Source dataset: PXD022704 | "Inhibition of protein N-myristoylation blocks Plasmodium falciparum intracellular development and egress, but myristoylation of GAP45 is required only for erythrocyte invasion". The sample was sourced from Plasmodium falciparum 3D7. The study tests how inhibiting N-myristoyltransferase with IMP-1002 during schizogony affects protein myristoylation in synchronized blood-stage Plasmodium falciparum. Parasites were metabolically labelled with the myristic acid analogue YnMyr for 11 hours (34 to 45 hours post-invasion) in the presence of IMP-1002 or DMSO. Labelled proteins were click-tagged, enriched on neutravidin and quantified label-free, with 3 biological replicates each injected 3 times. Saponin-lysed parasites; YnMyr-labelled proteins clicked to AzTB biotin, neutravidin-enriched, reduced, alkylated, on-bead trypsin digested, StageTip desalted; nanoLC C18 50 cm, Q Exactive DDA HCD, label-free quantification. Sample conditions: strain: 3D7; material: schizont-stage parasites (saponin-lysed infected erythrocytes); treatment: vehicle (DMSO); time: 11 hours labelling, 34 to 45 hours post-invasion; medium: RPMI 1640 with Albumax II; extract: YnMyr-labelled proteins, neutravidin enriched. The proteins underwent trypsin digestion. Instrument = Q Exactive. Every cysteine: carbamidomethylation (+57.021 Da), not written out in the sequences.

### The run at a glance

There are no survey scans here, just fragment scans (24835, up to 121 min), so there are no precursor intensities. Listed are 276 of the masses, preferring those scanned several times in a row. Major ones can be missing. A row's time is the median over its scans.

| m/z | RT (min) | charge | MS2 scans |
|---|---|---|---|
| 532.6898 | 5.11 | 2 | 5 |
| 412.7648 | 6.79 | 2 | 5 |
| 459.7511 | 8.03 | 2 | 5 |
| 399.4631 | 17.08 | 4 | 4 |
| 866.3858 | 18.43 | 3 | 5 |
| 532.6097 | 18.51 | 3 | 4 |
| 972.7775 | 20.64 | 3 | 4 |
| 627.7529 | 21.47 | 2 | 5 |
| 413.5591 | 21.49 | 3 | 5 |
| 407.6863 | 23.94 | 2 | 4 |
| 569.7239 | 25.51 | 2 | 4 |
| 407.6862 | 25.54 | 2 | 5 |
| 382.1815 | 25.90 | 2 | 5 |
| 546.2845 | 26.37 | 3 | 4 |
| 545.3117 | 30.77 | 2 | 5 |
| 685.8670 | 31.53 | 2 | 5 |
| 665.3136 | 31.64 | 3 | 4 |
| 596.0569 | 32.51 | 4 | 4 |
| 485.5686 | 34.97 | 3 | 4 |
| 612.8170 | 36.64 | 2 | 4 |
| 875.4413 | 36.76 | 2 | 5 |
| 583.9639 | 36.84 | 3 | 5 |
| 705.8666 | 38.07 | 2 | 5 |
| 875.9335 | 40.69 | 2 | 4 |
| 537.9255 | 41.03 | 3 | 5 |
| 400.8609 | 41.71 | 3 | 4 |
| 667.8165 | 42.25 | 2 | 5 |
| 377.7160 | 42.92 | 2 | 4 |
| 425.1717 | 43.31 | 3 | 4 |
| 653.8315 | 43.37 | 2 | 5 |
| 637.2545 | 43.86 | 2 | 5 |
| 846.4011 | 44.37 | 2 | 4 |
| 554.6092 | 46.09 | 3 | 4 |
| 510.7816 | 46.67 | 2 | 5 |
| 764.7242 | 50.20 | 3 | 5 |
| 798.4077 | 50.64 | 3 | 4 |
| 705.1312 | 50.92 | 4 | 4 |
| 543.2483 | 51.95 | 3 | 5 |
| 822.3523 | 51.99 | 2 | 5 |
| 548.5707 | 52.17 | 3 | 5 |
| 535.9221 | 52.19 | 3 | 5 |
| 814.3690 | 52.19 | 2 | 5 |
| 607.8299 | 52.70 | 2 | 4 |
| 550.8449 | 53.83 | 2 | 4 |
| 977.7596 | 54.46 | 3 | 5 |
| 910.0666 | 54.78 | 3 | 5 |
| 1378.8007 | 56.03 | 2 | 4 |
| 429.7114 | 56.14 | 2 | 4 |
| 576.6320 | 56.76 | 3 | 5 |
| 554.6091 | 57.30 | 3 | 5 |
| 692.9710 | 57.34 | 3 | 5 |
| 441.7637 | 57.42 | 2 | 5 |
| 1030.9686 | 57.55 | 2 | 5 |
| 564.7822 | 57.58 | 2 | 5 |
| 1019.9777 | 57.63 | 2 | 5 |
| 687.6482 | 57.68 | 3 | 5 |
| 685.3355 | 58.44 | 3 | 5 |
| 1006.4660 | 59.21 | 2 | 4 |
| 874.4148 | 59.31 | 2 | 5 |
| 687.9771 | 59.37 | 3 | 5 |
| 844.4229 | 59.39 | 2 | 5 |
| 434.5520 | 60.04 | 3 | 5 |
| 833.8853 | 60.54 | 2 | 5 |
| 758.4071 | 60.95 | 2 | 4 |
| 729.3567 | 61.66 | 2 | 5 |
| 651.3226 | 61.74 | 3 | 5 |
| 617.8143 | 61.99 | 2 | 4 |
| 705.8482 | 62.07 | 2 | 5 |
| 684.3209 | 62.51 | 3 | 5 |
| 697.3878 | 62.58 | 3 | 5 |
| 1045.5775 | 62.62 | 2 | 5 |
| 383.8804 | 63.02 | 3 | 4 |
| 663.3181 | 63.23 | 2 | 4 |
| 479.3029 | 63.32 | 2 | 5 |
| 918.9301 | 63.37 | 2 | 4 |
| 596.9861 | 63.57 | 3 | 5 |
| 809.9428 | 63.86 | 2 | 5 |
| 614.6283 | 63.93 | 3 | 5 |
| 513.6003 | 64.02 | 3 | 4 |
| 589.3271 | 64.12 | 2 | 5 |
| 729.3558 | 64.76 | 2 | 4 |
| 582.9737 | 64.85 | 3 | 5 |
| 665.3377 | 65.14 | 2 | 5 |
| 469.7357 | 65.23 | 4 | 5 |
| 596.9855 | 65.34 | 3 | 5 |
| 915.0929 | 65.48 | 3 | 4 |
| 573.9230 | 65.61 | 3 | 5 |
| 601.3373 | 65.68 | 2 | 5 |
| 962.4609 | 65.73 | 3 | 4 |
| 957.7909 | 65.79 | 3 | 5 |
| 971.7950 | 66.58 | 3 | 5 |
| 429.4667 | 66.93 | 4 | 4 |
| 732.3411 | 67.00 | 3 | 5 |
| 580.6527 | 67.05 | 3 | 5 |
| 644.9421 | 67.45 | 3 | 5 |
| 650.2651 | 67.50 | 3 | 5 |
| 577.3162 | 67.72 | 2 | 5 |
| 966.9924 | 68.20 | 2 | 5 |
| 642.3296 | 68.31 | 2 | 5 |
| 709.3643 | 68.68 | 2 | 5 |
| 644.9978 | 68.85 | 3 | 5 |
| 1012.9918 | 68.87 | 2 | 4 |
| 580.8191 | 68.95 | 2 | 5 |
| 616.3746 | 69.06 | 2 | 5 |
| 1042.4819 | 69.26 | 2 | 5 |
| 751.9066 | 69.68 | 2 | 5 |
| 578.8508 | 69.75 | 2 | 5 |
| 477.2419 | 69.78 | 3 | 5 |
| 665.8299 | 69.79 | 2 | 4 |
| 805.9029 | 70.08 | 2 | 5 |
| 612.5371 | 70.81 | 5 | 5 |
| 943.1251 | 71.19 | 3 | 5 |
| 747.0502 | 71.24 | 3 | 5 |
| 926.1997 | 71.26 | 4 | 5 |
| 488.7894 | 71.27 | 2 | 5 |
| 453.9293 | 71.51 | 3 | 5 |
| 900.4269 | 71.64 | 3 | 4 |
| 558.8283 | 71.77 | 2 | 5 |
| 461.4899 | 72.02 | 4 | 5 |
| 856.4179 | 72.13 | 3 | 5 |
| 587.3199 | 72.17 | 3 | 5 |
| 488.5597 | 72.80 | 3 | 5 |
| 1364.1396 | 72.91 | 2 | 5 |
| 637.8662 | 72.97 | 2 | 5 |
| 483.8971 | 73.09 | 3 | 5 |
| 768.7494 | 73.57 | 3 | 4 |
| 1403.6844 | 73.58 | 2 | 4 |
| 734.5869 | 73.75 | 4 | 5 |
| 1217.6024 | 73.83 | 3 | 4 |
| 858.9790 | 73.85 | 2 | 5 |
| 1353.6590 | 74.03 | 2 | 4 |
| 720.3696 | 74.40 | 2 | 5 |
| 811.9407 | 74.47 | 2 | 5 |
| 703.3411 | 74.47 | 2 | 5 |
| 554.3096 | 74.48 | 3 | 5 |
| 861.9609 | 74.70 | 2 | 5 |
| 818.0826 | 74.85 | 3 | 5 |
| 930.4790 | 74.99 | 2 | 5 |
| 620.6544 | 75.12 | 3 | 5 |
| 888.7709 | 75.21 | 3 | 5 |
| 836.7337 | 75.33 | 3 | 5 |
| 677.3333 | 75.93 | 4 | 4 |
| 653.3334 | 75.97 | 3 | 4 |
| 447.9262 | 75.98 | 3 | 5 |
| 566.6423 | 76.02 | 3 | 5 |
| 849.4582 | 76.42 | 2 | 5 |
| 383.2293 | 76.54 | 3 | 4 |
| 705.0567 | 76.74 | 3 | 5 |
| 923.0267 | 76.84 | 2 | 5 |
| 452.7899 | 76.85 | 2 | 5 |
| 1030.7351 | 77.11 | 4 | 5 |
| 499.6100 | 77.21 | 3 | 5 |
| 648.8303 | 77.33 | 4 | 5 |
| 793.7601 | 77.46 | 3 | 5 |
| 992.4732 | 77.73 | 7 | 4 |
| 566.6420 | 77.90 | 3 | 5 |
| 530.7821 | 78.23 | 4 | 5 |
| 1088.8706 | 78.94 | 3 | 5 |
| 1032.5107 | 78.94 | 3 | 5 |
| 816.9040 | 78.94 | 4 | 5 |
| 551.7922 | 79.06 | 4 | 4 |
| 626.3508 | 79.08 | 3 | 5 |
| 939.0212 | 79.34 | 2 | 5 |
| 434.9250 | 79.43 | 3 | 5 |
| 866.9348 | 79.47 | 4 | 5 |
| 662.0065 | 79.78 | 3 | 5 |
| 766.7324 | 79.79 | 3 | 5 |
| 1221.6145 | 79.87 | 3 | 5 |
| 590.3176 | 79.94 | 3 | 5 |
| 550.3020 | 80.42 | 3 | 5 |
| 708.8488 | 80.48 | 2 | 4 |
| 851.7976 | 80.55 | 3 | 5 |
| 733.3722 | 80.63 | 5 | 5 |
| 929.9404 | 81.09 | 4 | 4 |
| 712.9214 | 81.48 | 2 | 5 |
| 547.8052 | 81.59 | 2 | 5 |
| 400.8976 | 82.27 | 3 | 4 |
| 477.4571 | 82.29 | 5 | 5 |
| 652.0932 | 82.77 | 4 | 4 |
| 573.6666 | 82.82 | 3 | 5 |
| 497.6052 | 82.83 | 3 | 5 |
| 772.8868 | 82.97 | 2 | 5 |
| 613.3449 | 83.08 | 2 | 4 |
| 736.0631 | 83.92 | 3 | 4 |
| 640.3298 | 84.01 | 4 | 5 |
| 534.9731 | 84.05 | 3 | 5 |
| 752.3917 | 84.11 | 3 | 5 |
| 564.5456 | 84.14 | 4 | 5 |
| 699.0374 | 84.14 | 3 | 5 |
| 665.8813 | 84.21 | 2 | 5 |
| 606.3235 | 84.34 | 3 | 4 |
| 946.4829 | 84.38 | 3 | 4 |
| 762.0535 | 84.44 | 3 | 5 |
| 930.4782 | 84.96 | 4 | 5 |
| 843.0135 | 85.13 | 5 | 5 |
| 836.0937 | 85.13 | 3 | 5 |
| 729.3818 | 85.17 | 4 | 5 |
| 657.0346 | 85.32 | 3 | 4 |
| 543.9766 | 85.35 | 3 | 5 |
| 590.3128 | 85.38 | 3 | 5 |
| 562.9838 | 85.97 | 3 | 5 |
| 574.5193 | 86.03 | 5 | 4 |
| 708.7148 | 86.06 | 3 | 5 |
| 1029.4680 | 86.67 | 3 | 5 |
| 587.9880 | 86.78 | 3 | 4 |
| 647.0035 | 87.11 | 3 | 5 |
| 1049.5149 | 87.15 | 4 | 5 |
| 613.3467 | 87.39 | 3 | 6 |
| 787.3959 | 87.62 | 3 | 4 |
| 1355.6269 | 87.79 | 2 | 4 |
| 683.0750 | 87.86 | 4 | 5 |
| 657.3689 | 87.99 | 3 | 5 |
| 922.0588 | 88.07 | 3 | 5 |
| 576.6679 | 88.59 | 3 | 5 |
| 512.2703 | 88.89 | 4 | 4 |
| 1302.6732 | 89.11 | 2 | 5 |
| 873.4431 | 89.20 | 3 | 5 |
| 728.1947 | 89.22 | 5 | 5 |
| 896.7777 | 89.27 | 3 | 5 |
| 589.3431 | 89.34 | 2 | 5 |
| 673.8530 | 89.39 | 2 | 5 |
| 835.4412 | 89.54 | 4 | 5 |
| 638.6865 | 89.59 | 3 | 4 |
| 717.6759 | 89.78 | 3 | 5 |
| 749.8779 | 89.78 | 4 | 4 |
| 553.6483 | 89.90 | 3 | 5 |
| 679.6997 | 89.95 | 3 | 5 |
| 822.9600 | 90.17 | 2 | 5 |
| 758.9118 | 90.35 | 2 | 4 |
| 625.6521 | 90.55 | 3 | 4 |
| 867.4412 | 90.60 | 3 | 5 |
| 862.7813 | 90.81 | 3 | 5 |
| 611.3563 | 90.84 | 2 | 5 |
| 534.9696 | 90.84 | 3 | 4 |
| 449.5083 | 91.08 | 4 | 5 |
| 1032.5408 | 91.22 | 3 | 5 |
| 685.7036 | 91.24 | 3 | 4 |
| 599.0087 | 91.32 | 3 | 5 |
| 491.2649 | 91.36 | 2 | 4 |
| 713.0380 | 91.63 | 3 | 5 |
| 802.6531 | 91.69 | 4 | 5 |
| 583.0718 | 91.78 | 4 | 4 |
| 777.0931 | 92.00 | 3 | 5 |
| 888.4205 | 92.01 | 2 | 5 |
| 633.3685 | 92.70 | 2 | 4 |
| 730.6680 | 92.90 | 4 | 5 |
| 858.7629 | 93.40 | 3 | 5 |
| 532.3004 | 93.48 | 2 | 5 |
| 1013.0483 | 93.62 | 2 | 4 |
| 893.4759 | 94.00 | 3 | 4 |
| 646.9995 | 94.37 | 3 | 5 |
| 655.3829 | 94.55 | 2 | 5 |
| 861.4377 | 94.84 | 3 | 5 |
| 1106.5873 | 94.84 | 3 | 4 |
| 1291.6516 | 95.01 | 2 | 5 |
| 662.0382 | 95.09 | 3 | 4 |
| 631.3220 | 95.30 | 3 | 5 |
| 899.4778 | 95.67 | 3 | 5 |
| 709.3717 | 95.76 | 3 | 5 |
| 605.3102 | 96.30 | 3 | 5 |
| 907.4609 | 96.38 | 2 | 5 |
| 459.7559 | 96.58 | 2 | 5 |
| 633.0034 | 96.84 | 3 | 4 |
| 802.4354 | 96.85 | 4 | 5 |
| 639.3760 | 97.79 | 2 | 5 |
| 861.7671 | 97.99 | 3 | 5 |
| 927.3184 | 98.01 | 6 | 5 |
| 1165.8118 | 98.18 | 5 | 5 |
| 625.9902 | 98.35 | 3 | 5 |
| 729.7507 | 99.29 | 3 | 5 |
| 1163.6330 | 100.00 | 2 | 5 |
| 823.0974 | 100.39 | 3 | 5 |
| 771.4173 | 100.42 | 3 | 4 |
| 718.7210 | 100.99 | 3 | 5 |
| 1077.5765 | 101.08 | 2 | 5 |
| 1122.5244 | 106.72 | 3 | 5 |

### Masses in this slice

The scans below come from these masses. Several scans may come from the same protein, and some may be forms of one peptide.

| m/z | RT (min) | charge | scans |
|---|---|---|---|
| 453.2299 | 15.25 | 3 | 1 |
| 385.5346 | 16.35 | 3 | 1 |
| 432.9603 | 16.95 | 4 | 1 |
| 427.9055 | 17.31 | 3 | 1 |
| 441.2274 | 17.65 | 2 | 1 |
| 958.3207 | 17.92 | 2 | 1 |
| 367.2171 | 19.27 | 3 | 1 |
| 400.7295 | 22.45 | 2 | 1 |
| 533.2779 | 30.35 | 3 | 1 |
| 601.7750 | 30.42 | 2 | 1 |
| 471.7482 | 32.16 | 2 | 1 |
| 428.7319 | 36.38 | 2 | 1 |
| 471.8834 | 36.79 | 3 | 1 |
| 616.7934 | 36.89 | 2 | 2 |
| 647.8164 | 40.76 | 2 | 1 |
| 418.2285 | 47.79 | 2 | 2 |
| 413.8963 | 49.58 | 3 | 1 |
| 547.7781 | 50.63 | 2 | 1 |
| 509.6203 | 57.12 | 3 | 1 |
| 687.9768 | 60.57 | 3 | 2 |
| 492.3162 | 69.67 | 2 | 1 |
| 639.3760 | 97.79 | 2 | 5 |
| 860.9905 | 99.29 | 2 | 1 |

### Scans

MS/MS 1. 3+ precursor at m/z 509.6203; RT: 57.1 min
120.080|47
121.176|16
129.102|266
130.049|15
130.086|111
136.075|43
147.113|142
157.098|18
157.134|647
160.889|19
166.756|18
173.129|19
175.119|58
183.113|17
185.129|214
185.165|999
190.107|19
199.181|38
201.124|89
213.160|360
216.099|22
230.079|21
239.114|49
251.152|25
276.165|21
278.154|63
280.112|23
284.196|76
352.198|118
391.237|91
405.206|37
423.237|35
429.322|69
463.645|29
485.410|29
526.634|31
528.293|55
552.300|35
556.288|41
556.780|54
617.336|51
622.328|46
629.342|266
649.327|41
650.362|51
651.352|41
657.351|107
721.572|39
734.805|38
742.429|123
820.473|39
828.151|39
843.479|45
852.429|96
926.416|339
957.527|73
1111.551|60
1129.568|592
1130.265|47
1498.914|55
Assignments: y1 = 147.113 | y2 = 278.154 | y3 = 391.237 | y4 = 528.293 | y5 = 629.342 | y6 = 742.429 | y7 = 843.479 | y8 = 957.527 | y10 = 1129.568 | y12²⁺ = 657.351 | b2 = 213.160 | b3 = 284.196 | y1-H2O = 129.102 | y1-NH3 = 130.086 | y10-H2O = 1111.551 | y10-H2O²⁺ = 556.288 | y10-NH3²⁺ = 556.780 | a2 = 185.165 | IA-CO internal = 157.134 | IA internal = 185.129 | NT internal = 216.099 | DN internal = 230.079 | TH internal = 239.114 | HL internal = 251.152 | ITH internal = 352.198
Candidate sequences:
1. VIAIGDNTITHLMK as its M+1 isotope (99%)
Source protein: GPI ethanolamine phosphate transferase 3, putative (PF3D7_1214100, Q8I5R4)

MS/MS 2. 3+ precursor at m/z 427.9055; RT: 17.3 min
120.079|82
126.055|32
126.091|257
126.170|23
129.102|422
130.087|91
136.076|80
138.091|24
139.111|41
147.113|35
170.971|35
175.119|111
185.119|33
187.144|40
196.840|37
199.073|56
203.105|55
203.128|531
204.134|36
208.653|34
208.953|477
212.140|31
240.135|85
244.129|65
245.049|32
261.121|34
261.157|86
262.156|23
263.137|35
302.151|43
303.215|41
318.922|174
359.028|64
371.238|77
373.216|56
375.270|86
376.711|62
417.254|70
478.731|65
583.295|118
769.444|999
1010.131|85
Assignments: none made
Candidate sequences: not identified

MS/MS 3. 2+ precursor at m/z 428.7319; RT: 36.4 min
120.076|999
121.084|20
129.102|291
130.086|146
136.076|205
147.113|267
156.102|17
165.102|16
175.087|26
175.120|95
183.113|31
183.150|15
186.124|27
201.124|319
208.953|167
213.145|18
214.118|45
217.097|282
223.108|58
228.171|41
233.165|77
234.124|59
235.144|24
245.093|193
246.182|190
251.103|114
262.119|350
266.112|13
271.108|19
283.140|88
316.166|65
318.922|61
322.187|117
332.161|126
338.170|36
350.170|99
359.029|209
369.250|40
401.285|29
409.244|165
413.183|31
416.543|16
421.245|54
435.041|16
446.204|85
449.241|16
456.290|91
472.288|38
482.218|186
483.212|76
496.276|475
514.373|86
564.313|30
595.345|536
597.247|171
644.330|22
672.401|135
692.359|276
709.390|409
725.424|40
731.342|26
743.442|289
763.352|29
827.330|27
Assignments: y1 = 147.113 | y2 = 246.182 | y3 = 409.244 | y4 = 496.276 | y5 = 595.345 | y6 = 709.390 | b2 = 262.119 | y1-H2O = 129.102 | y1-NH3 = 130.086 | y2-H2O = 228.171 | y6-NH3 = 692.359 | b2-NH3 = 245.093 | a2 = 234.124 | VSY-H2O internal = 332.161 | VSY internal = 350.170 | VSYV internal = 449.241 | immonium Y = 136.076
Candidate sequences:
1. FNVSYVK (99%)
Source protein: Serpentine receptor, putative (PF3D7_1131100, Q8II53)

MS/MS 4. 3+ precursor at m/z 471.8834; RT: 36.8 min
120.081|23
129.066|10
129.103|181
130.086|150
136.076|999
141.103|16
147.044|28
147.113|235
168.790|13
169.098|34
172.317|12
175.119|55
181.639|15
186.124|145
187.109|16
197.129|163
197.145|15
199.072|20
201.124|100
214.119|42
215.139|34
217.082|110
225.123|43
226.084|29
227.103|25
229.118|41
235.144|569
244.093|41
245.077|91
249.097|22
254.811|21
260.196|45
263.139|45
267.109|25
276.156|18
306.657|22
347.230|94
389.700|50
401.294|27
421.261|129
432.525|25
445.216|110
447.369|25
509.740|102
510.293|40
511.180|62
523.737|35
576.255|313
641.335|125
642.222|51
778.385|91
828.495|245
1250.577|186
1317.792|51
Assignments: y1 = 147.113 | y2 = 260.196 | y3 = 347.230 | y4 = 510.293 | y5 = 641.335 | y6 = 778.385 | y6²⁺ = 389.700 | y9²⁺ = 576.255 | y10 = 1250.577 | b2 = 263.139 | y1-H2O = 129.103 | y1-NH3 = 130.086 | y7-H2O²⁺ = 445.216 | y8-H2O²⁺ = 509.740 | a2 = 235.144 | SL internal = 201.124 | DE-CO internal = 217.082 | DE internal = 245.077 | EH-H2O internal = 249.097 | EH internal = 267.109 | DEEH internal = 511.180 | immonium Y = 136.076
Candidate sequences:
1. YVDEEHMYSLK (99%)
Source protein: Serpentine receptor, putative (PF3D7_1215900, Q8I5P8)

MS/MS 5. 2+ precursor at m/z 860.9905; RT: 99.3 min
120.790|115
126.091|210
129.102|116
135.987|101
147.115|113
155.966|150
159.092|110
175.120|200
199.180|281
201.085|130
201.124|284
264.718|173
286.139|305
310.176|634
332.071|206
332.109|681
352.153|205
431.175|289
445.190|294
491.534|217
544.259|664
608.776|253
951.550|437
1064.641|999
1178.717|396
Assignments: y1 = 147.115 | y2 = 310.176 | y8 = 951.550 | y9 = 1064.641 | b2 = 201.124 | b4 = 445.190 | b5 = 544.259 | y1-H2O = 129.102 | SED internal = 332.109 | SEDV internal = 431.175
Candidate sequences:
1. ISEDVIINLTSLIYK (99%)
Source protein: Uncharacterized protein (PF3D7_1237900, Q8I544)

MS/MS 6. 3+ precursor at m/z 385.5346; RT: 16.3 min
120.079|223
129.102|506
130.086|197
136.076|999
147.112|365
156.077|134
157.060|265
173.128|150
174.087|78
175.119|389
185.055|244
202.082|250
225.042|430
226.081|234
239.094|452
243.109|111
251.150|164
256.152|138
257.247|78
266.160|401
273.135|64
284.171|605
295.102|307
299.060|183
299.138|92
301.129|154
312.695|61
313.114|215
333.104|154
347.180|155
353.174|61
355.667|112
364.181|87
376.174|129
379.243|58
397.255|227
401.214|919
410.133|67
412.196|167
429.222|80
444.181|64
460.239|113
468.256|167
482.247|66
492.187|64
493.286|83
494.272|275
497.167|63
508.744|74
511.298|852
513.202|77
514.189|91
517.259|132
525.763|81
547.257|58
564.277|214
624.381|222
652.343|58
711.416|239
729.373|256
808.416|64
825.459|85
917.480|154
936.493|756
Assignments: y1 = 147.112 | y2 = 284.171 | y3 = 397.255 | y4 = 511.298 | y4²⁺ = 256.152 | y5 = 624.381 | y5²⁺ = 312.695 | y6 = 711.416 | y7 = 825.459 | b2 = 202.082 | b4 = 444.181 | y1-H2O = 129.102 | y1-NH3 = 130.086 | y2-H2O = 266.160 | y3-H2O = 379.243 | y4-H2O = 493.286 | y4-NH3 = 494.272 | y8-NH3 = 936.493 | y8-H2O²⁺ = 468.256 | b2-NH3 = 185.055 | b3-NH3 = 313.114 | b5-H2O = 513.202 | b5-NH3 = 514.189 | a2 = 174.087
Candidate sequences:
1. SNQNSLNIHK (99%)
Source protein: Serpentine receptor, putative (PF3D7_1131100, Q8II53)

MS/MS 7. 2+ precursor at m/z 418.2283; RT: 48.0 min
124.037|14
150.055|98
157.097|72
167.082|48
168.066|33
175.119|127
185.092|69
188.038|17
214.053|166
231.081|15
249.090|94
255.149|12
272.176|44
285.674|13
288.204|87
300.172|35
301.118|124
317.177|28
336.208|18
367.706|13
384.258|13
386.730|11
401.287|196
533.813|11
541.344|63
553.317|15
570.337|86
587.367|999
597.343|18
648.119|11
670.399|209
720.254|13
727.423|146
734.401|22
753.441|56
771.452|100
Assignments: none made
Candidate sequences: not identified

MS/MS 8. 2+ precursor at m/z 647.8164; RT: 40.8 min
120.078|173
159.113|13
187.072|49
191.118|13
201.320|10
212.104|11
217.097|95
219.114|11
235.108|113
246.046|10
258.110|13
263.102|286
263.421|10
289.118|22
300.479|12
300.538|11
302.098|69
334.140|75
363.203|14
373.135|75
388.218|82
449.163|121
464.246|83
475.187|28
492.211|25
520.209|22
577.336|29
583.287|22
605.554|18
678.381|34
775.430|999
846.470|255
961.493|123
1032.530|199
Assignments: y3 = 363.203 | y4 = 464.246 | y5 = 577.336 | y6 = 678.381 | y7 = 775.430 | y7²⁺ = 388.218 | y8 = 846.470 | y9 = 961.493 | y10 = 1032.530 | b2 = 263.102 | b3 = 334.140 | b4 = 449.163 | b5 = 520.209 | a2 = 235.108 | a5 = 492.211 | DA internal = 187.072 | ADA internal = 258.110 | DAD internal = 302.098 | DADA internal = 373.135 | immonium F = 120.078
Candidate sequences:
1. FDADAPTITTSR (99%)
Source protein: GPI ethanolamine phosphate transferase 3, putative (PF3D7_1214100, Q8I5R4)

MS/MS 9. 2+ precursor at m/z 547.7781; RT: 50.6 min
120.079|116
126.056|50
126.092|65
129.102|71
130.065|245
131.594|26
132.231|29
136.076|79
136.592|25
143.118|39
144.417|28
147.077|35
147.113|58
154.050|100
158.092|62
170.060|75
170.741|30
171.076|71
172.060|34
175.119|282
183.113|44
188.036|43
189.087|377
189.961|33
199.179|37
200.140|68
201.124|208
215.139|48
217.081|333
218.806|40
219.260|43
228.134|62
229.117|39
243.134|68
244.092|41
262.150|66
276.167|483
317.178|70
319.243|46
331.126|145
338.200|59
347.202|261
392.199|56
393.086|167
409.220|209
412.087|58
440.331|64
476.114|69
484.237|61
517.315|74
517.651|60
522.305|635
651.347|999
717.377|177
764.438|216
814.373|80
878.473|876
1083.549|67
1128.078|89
Assignments: y1 = 175.119 | y2 = 262.150 | y3 = 409.220 | y4 = 522.305 | y5 = 651.347 | y6 = 764.438 | y7 = 878.473 | b2 = 217.081 | b3 = 331.126 | y1-NH3 = 158.092 | a2 = 189.087 | NL-CO internal = 200.140 | LE-CO internal = 215.139 | NL internal = 228.134 | LE internal = 243.134 | EN internal = 244.092 | immonium F = 120.079
Candidate sequences:
1. SENLELFSR (99%)
Source protein: GPI ethanolamine phosphate transferase 3, putative (PF3D7_1214100, Q8I5R4)

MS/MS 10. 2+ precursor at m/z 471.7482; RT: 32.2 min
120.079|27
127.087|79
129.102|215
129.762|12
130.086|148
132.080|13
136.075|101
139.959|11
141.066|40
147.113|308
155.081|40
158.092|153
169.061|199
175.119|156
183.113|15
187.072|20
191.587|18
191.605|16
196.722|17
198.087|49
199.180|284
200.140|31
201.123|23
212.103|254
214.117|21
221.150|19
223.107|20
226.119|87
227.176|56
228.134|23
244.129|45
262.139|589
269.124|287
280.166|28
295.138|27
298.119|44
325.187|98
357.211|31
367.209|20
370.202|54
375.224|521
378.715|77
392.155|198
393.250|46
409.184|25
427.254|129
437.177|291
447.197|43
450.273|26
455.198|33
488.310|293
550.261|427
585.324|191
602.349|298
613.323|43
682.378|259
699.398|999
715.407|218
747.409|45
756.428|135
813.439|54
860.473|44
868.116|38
Assignments: y1 = 147.113 | y2 = 262.139 | y3 = 375.224 | y4 = 488.310 | y5 = 602.349 | y6 = 699.398 | y7 = 756.428 | y7²⁺ = 378.715 | y8 = 813.439 | b2 = 187.072 | y1-H2O = 129.102 | y1-NH3 = 130.086 | y2-H2O = 244.129 | y3-H2O = 357.211 | y5-NH3 = 585.324 | y6-NH3 = 682.378 | y7-NH3²⁺ = 370.202 | b2-H2O = 169.061 | b5-H2O = 437.177 | b6-H2O = 550.261 | GP-CO internal = 127.087 | GP internal = 155.081 | LL-CO internal = 199.180 | NL-CO internal = 200.140 | PN internal = 212.103 | LL internal = 227.176 | NL internal = 228.134 | GPN internal = 269.124 | PNL internal = 325.187
Candidate sequences:
1. EGGPNLLDK (99%)
Source protein: Derlin (PF3D7_1032500, Q8IJ82)

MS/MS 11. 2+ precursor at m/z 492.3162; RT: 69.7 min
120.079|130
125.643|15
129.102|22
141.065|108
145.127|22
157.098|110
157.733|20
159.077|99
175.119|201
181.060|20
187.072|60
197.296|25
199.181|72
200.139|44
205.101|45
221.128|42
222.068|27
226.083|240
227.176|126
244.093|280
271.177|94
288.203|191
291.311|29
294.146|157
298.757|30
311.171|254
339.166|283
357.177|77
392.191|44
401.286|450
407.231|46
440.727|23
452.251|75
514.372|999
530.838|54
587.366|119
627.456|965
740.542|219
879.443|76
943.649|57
Assignments: y1 = 175.119 | y2 = 288.203 | y3 = 401.286 | y4 = 514.372 | y5 = 627.456 | y6 = 740.542 | b2 = 244.093 | b3 = 357.177 | y2-NH3 = 271.177 | b2-H2O = 226.083 | b3-H2O = 339.166 | b4-H2O = 452.251 | IL-CO internal = 199.181 | IL internal = 227.176
Candidate sequences:
1. ENILLILR (95%)
Source protein: Uncharacterized protein (PF3D7_1237900, Q8I544)

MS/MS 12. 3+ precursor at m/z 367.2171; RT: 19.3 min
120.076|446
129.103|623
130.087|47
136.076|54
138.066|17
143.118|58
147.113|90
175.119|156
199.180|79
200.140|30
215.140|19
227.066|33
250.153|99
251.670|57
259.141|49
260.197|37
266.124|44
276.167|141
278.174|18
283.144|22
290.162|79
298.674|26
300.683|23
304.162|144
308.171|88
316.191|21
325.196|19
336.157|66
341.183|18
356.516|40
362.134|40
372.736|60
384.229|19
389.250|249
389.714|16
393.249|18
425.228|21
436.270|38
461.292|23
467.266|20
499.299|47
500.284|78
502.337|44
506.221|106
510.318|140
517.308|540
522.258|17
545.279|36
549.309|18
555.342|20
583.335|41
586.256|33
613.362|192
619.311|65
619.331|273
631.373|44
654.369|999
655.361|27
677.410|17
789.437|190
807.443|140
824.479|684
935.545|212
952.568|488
Assignments: y1 = 175.119 | y3 = 389.250 | y4 = 517.308 | y5 = 654.369 | y6²⁺ = 384.229 | y8 = 952.568 | b2 = 276.167 | b5 = 583.335 | b7 = 824.479 | y4-H2O = 499.299 | y4-NH3 = 500.284 | y4-H2O²⁺ = 250.153 | y8-NH3 = 935.545 | b2-NH3 = 259.141 | b7-NH3 = 807.443 | a5 = 555.342 | IT internal = 215.140 | HQ internal = 266.124 | GLH internal = 308.171
Candidate sequences:
1. FKGLHQITR (99%)
Source protein: DNA/RNA-binding protein ALBA1 (ALBA1, Q8IAX8)

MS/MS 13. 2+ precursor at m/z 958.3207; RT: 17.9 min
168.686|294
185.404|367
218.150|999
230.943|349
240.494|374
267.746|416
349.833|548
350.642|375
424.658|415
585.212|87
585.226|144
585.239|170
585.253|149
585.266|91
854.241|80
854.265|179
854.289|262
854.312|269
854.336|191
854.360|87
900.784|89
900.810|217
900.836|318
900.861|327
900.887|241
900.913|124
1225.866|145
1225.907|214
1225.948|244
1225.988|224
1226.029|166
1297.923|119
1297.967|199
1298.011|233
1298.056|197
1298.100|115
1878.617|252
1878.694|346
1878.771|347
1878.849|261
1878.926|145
Assignments: none made
Candidate sequences: unassigned

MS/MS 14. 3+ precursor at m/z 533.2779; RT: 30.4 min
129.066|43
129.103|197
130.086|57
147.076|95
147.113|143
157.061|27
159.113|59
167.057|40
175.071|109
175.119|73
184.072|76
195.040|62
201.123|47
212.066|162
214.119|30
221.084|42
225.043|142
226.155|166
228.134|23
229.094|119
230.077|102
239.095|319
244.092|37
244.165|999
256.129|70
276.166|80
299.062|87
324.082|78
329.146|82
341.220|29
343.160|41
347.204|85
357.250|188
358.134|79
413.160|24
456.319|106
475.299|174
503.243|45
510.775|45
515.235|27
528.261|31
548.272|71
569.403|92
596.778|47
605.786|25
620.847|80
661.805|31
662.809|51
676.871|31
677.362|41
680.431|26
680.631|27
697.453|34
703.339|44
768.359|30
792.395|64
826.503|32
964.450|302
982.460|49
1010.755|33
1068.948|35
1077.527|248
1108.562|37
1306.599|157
Assignments: y1 = 147.113 | y2 = 244.165 | y3 = 357.250 | y4 = 456.319 | y5 = 569.403 | y6 = 697.453 | y7 = 826.503 | y11²⁺ = 620.847 | b2 = 229.094 | b3 = 358.134 | y1-H2O = 129.103 | y1-NH3 = 130.086 | y2-H2O = 226.155 | y6-NH3 = 680.431 | b2-NH3 = 212.066 | QLV internal = 341.220
Candidate sequences:
1. NNEGDKNEQLVIPK (99%)
Source protein: Serpentine receptor, putative (PF3D7_1131100, Q8II53)

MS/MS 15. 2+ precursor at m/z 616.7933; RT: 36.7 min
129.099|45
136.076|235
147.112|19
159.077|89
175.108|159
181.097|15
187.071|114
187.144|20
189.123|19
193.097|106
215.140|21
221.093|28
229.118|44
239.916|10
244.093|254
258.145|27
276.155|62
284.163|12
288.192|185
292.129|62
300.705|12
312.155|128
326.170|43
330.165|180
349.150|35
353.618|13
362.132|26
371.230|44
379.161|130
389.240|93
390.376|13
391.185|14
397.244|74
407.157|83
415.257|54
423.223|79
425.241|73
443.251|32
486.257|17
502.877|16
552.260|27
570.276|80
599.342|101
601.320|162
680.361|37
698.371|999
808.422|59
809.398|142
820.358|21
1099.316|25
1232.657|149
Assignments: y1 = 147.112 | y2 = 276.155 | y3 = 391.185 | y5 = 601.320 | y6 = 698.371 | b2 = 187.071 | b3 = 244.093 | b4 = 407.157 | y2-H2O = 258.145 | y4-H2O = 486.257 | y6-H2O = 680.361 | y7-H2O = 808.422 | y7-NH3 = 809.398 | a2 = 159.077 | a4 = 379.161 | GY-CO internal = 193.097 | GY internal = 221.093 | LD internal = 229.118 | YQ internal = 292.129 | PLD internal = 326.170 | GYQ internal = 349.150 | PPLD internal = 423.223 | immonium Y = 136.076
Candidate sequences:
1. DAGYQPPLDEK (99%)
Source protein: DNA/RNA-binding protein ALBA1 (ALBA1, Q8IAX8)

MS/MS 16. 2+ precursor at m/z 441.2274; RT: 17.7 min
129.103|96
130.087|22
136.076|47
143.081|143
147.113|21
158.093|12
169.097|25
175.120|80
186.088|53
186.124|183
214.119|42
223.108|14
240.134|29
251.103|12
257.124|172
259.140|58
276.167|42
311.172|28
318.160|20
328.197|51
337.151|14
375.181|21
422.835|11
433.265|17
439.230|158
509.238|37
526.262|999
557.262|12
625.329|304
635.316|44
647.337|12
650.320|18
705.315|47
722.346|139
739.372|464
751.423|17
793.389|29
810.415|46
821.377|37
Assignments: y1 = 175.120 | y2 = 276.167 | y3 = 439.230 | y4 = 526.262 | y5 = 625.329 | y6 = 739.372 | y7 = 810.415 | b2 = 143.081 | b3 = 257.124 | y1-NH3 = 158.093 | y2-NH3 = 259.140 | y4-NH3 = 509.238 | y6-NH3 = 722.346 | y7-NH3 = 793.389 | AN internal = 186.088 | NV-CO internal = 186.124 | NV internal = 214.119 | SY-CO internal = 223.108 | SY internal = 251.103 | immonium Y = 136.076
Candidate sequences:
1. AANVSYTR (99%)
Source protein: ATP synthase subunit epsilon, mitochondrial, putative (PF3D7_0715500, Q8IBU5)

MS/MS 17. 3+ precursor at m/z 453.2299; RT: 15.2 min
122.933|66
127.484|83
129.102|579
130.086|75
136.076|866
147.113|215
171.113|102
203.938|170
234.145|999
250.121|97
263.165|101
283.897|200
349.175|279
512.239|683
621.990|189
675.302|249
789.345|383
Assignments: y1 = 147.113 | y2 = 234.145 | y3 = 349.175 | y4 = 512.239 | y5 = 675.302 | y6 = 789.345 | b2²⁺ = 129.102 | y1-NH3 = 130.086 | immonium Y = 136.076
Candidate sequences:
1. KKNPTNYYDSK (99%)
Source protein: COPI associated protein, putative (PF3D7_1238000, A0A144A0I2)

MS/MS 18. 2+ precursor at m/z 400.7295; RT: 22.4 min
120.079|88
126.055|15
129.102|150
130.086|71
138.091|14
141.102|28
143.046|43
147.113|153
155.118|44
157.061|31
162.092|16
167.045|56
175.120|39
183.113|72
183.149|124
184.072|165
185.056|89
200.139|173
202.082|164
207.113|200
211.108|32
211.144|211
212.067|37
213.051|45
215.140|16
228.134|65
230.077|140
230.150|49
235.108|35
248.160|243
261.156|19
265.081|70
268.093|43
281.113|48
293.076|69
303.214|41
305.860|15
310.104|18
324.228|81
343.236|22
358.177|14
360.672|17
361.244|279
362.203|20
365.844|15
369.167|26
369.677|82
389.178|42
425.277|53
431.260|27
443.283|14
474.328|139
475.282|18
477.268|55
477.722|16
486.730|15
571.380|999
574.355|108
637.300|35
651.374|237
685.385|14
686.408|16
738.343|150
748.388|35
Assignments: y1 = 147.113 | y2 = 248.160 | y3 = 361.244 | y4 = 474.328 | y5 = 571.380 | y6 = 686.408 | b2 = 230.077 | y1-H2O = 129.102 | y1-NH3 = 130.086 | y2-H2O = 230.150 | y3-H2O = 343.236 | b2-H2O = 212.067 | b2-NH3 = 213.051 | b3-NH3 = 310.104 | a2 = 202.082 | PI-CO internal = 183.149 | PI internal = 211.144 | IT internal = 215.140 | PII internal = 324.228 | PIIT internal = 425.277
Candidate sequences:
1. NDPIITK (99%)
Source protein: GPI ethanolamine phosphate transferase 3, putative (PF3D7_1214100, Q8I5R4)

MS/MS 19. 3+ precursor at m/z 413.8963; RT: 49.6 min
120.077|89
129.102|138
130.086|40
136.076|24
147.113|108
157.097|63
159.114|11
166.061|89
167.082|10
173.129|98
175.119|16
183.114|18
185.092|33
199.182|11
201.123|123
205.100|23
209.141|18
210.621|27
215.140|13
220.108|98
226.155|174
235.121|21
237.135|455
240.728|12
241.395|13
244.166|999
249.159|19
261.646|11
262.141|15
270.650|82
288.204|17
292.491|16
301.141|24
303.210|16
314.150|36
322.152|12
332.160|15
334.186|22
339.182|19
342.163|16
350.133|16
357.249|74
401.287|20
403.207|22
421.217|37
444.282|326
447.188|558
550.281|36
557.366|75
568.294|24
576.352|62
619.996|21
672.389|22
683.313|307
Assignments: y1 = 147.113 | y2 = 244.166 | y3 = 357.249 | y4 = 444.282 | y5 = 557.366 | y6 = 672.389 | b2 = 237.135 | b3 = 334.186 | b4 = 421.217 | b5 = 568.294 | b6 = 683.313 | b6²⁺ = 342.163 | y1-H2O = 129.102 | y1-NH3 = 130.086 | y2-H2O = 226.155 | b4-H2O = 403.207 | b5-H2O = 550.281 | a2 = 209.141 | PS-CO internal = 157.097 | PS-H2O internal = 167.082 | IS-CO internal = 173.129 | IS-H2O internal = 183.114 | PS internal = 185.092 | IS internal = 201.123 | HP internal = 235.121 | PSF-H2O internal = 314.150 | HPS internal = 322.152 | PSF internal = 332.160 | SFD internal = 350.133 | PSFD internal = 447.188
Candidate sequences:
1. VHPSFDISIPK (99%)
Source protein: Serpentine receptor, putative (PF3D7_1131100, Q8II53)

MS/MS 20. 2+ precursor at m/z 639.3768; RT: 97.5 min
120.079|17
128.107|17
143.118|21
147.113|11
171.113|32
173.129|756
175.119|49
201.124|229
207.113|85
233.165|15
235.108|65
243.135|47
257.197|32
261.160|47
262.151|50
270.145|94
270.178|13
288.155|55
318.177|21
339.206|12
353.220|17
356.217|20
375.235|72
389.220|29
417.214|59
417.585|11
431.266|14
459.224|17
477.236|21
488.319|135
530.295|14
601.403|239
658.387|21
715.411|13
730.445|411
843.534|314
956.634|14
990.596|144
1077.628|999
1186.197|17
Assignments: y1 = 175.119 | y2 = 262.151 | y3 = 375.235 | y4 = 488.319 | y5 = 601.403 | y6 = 730.445 | y7 = 843.534 | y8 = 990.596 | y9 = 1077.628 | b2 = 201.124 | b3 = 288.155 | b3-H2O = 270.145 | b4-H2O = 417.214 | b5-H2O = 530.295 | a2 = 173.129 | SF-CO internal = 207.113 | FI-CO internal = 233.165 | SF internal = 235.108 | IE internal = 243.135 | FI internal = 261.160 | IEI internal = 356.217 | SFIE internal = 477.236 | immonium F = 120.079
Candidate sequences:
1. TVSFIEILLSR (99%)
Source protein: DNA/RNA-binding protein ALBA1 (ALBA1, Q8IAX8)

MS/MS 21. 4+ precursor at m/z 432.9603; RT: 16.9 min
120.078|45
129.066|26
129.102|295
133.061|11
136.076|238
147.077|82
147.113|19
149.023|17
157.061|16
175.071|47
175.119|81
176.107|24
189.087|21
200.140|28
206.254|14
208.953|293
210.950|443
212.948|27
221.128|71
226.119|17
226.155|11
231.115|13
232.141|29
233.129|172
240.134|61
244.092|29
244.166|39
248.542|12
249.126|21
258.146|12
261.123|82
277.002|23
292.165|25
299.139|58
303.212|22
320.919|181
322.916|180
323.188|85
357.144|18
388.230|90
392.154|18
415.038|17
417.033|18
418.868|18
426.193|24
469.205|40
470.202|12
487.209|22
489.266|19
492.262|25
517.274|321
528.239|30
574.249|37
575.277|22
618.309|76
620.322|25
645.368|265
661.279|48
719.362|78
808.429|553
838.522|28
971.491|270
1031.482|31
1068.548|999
Assignments: y1 = 175.119 | y3 = 388.230 | y4 = 517.274 | y5 = 645.368 | y5²⁺ = 323.188 | y6 = 808.429 | y7 = 971.491 | y8 = 1068.548 | b2 = 175.071 | b6 = 661.279 | b2-H2O = 157.061 | b5-H2O = 528.239 | a2 = 147.077 | PY-CO internal = 233.129 | EK-H2O internal = 240.134 | EN internal = 244.092 | EK internal = 258.146 | PY internal = 261.123 | YK internal = 292.165 | immonium Y = 136.076
Candidate sequences:
1. SSEKNDPYYKENVR (99%)
Source protein: Serpentine receptor, putative (PF3D7_1131100, Q8II53)

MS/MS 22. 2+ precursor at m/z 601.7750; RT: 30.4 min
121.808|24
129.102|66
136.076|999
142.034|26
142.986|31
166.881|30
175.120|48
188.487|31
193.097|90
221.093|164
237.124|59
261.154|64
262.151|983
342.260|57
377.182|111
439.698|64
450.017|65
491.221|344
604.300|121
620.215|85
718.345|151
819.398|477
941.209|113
Assignments: y1 = 175.120 | y2 = 262.151 | y3 = 377.182 | y4 = 491.221 | y5 = 604.300 | y6 = 718.345 | y7 = 819.398 | b2 = 221.093 | a2 = 193.097 | immonium Y = 136.076
Candidate sequences:
1. YGYTNINN[+0.9840]SR (99%)
Source protein: Derlin (PF3D7_1032500, Q8IJ82)

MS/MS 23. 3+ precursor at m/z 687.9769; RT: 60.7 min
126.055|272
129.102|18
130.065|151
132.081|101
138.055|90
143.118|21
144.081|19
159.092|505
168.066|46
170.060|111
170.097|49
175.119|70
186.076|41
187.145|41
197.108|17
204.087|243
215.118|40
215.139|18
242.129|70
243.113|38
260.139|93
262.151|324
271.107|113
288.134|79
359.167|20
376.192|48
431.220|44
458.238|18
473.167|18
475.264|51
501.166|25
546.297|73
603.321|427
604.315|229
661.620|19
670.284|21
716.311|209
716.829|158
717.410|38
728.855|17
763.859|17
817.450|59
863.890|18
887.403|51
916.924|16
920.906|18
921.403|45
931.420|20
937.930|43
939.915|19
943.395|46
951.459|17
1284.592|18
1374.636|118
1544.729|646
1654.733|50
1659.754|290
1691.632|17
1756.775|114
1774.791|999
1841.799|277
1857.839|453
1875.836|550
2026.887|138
Assignments: none made
Candidate sequences: no reliable match

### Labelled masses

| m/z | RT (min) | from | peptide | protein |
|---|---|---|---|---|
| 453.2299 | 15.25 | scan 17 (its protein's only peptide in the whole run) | KKNPTNYYDSK | COPI associated protein, putative (A0A144A0I2) (rests on one peptide) |
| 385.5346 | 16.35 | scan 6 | SNQNSLNIHK | Serpentine receptor, putative (Q8II53) |
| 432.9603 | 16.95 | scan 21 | SSEKNDPYYKENVR | Serpentine receptor, putative (Q8II53) |
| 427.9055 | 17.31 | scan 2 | unassigned | - |
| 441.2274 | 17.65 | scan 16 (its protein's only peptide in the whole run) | AANVSYTR | ATP synthase subunit epsilon, mitochondrial, putative (Q8IBU5) (rests on one peptide) |
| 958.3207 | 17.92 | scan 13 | unassigned | - |
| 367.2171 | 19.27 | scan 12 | FKGLHQITR | ALBA1 |
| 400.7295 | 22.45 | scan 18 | NDPIITK | GPI ethanolamine phosphate transferase 3, putative (Q8I5R4) |
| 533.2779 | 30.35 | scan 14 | NNEGDKNEQLVIPK | Serpentine receptor, putative (Q8II53) |
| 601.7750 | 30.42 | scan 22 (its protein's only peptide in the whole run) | YGYTNINN[+0.9840]SR | Derlin (Q8IJ82) (rests on one peptide) |
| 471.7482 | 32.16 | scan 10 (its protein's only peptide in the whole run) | EGGPNLLDK | Derlin (Q8IJ82) (rests on one peptide) |
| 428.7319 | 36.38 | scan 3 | FNVSYVK | Serpentine receptor, putative (Q8II53) |
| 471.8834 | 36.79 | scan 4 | YVDEEHMYSLK | Serpentine receptor, putative (Q8I5P8) |
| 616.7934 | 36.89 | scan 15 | DAGYQPPLDEK | ALBA1 |
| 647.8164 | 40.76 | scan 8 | FDADAPTITTSR | GPI ethanolamine phosphate transferase 3, putative (Q8I5R4) |
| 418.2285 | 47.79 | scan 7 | unassigned | - |
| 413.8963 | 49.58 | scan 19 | VHPSFDISIPK | Serpentine receptor, putative (Q8II53) |
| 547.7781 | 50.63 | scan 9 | SENLELFSR | GPI ethanolamine phosphate transferase 3, putative (Q8I5R4) |
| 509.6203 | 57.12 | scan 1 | VIAIGDNTITHLMK as its M+1 isotope | GPI ethanolamine phosphate transferase 3, putative (Q8I5R4) |
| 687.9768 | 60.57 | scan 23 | unassigned | - |
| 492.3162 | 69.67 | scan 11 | ENILLILR | Uncharacterized protein (Q8I544) |
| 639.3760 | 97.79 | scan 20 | TVSFIEILLSR | ALBA1 |
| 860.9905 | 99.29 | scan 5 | ISEDVIINLTSLIYK | Uncharacterized protein (Q8I544) |

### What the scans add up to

- Scans 1, 8, 9 and 18: 4 peptides of GPI ethanolamine phosphate transferase 3, putative (PF3D7_1214100, Q8I5R4). These scans cover residues 54-62, 168-179, 219-232 and 1148-1154 of its 1373 residues.
- Scans 3, 6, 14, 19 and 21: 5 peptides of Serpentine receptor, putative (PF3D7_1131100, Q8II53). These scans cover residues 37-50, 145-155, 302-311, 397-410 and 490-496 of its 773 residues.
- Scans 5 and 11: 2 peptides of Uncharacterized protein (PF3D7_1237900, Q8I544). These scans cover residues 39-46 and 156-170 of its 1188 residues.
- Scans 10 and 22: 2 peptides of Derlin (PF3D7_1032500, Q8IJ82). These scans cover residues 195-203 and 231-240 of its 263 residues.
- Scans 12, 15 and 20: 3 peptides of DNA/RNA-binding protein ALBA1 (ALBA1, Q8IAX8). These scans cover residues 63-71, 96-106 and 113-123 of its 248 residues.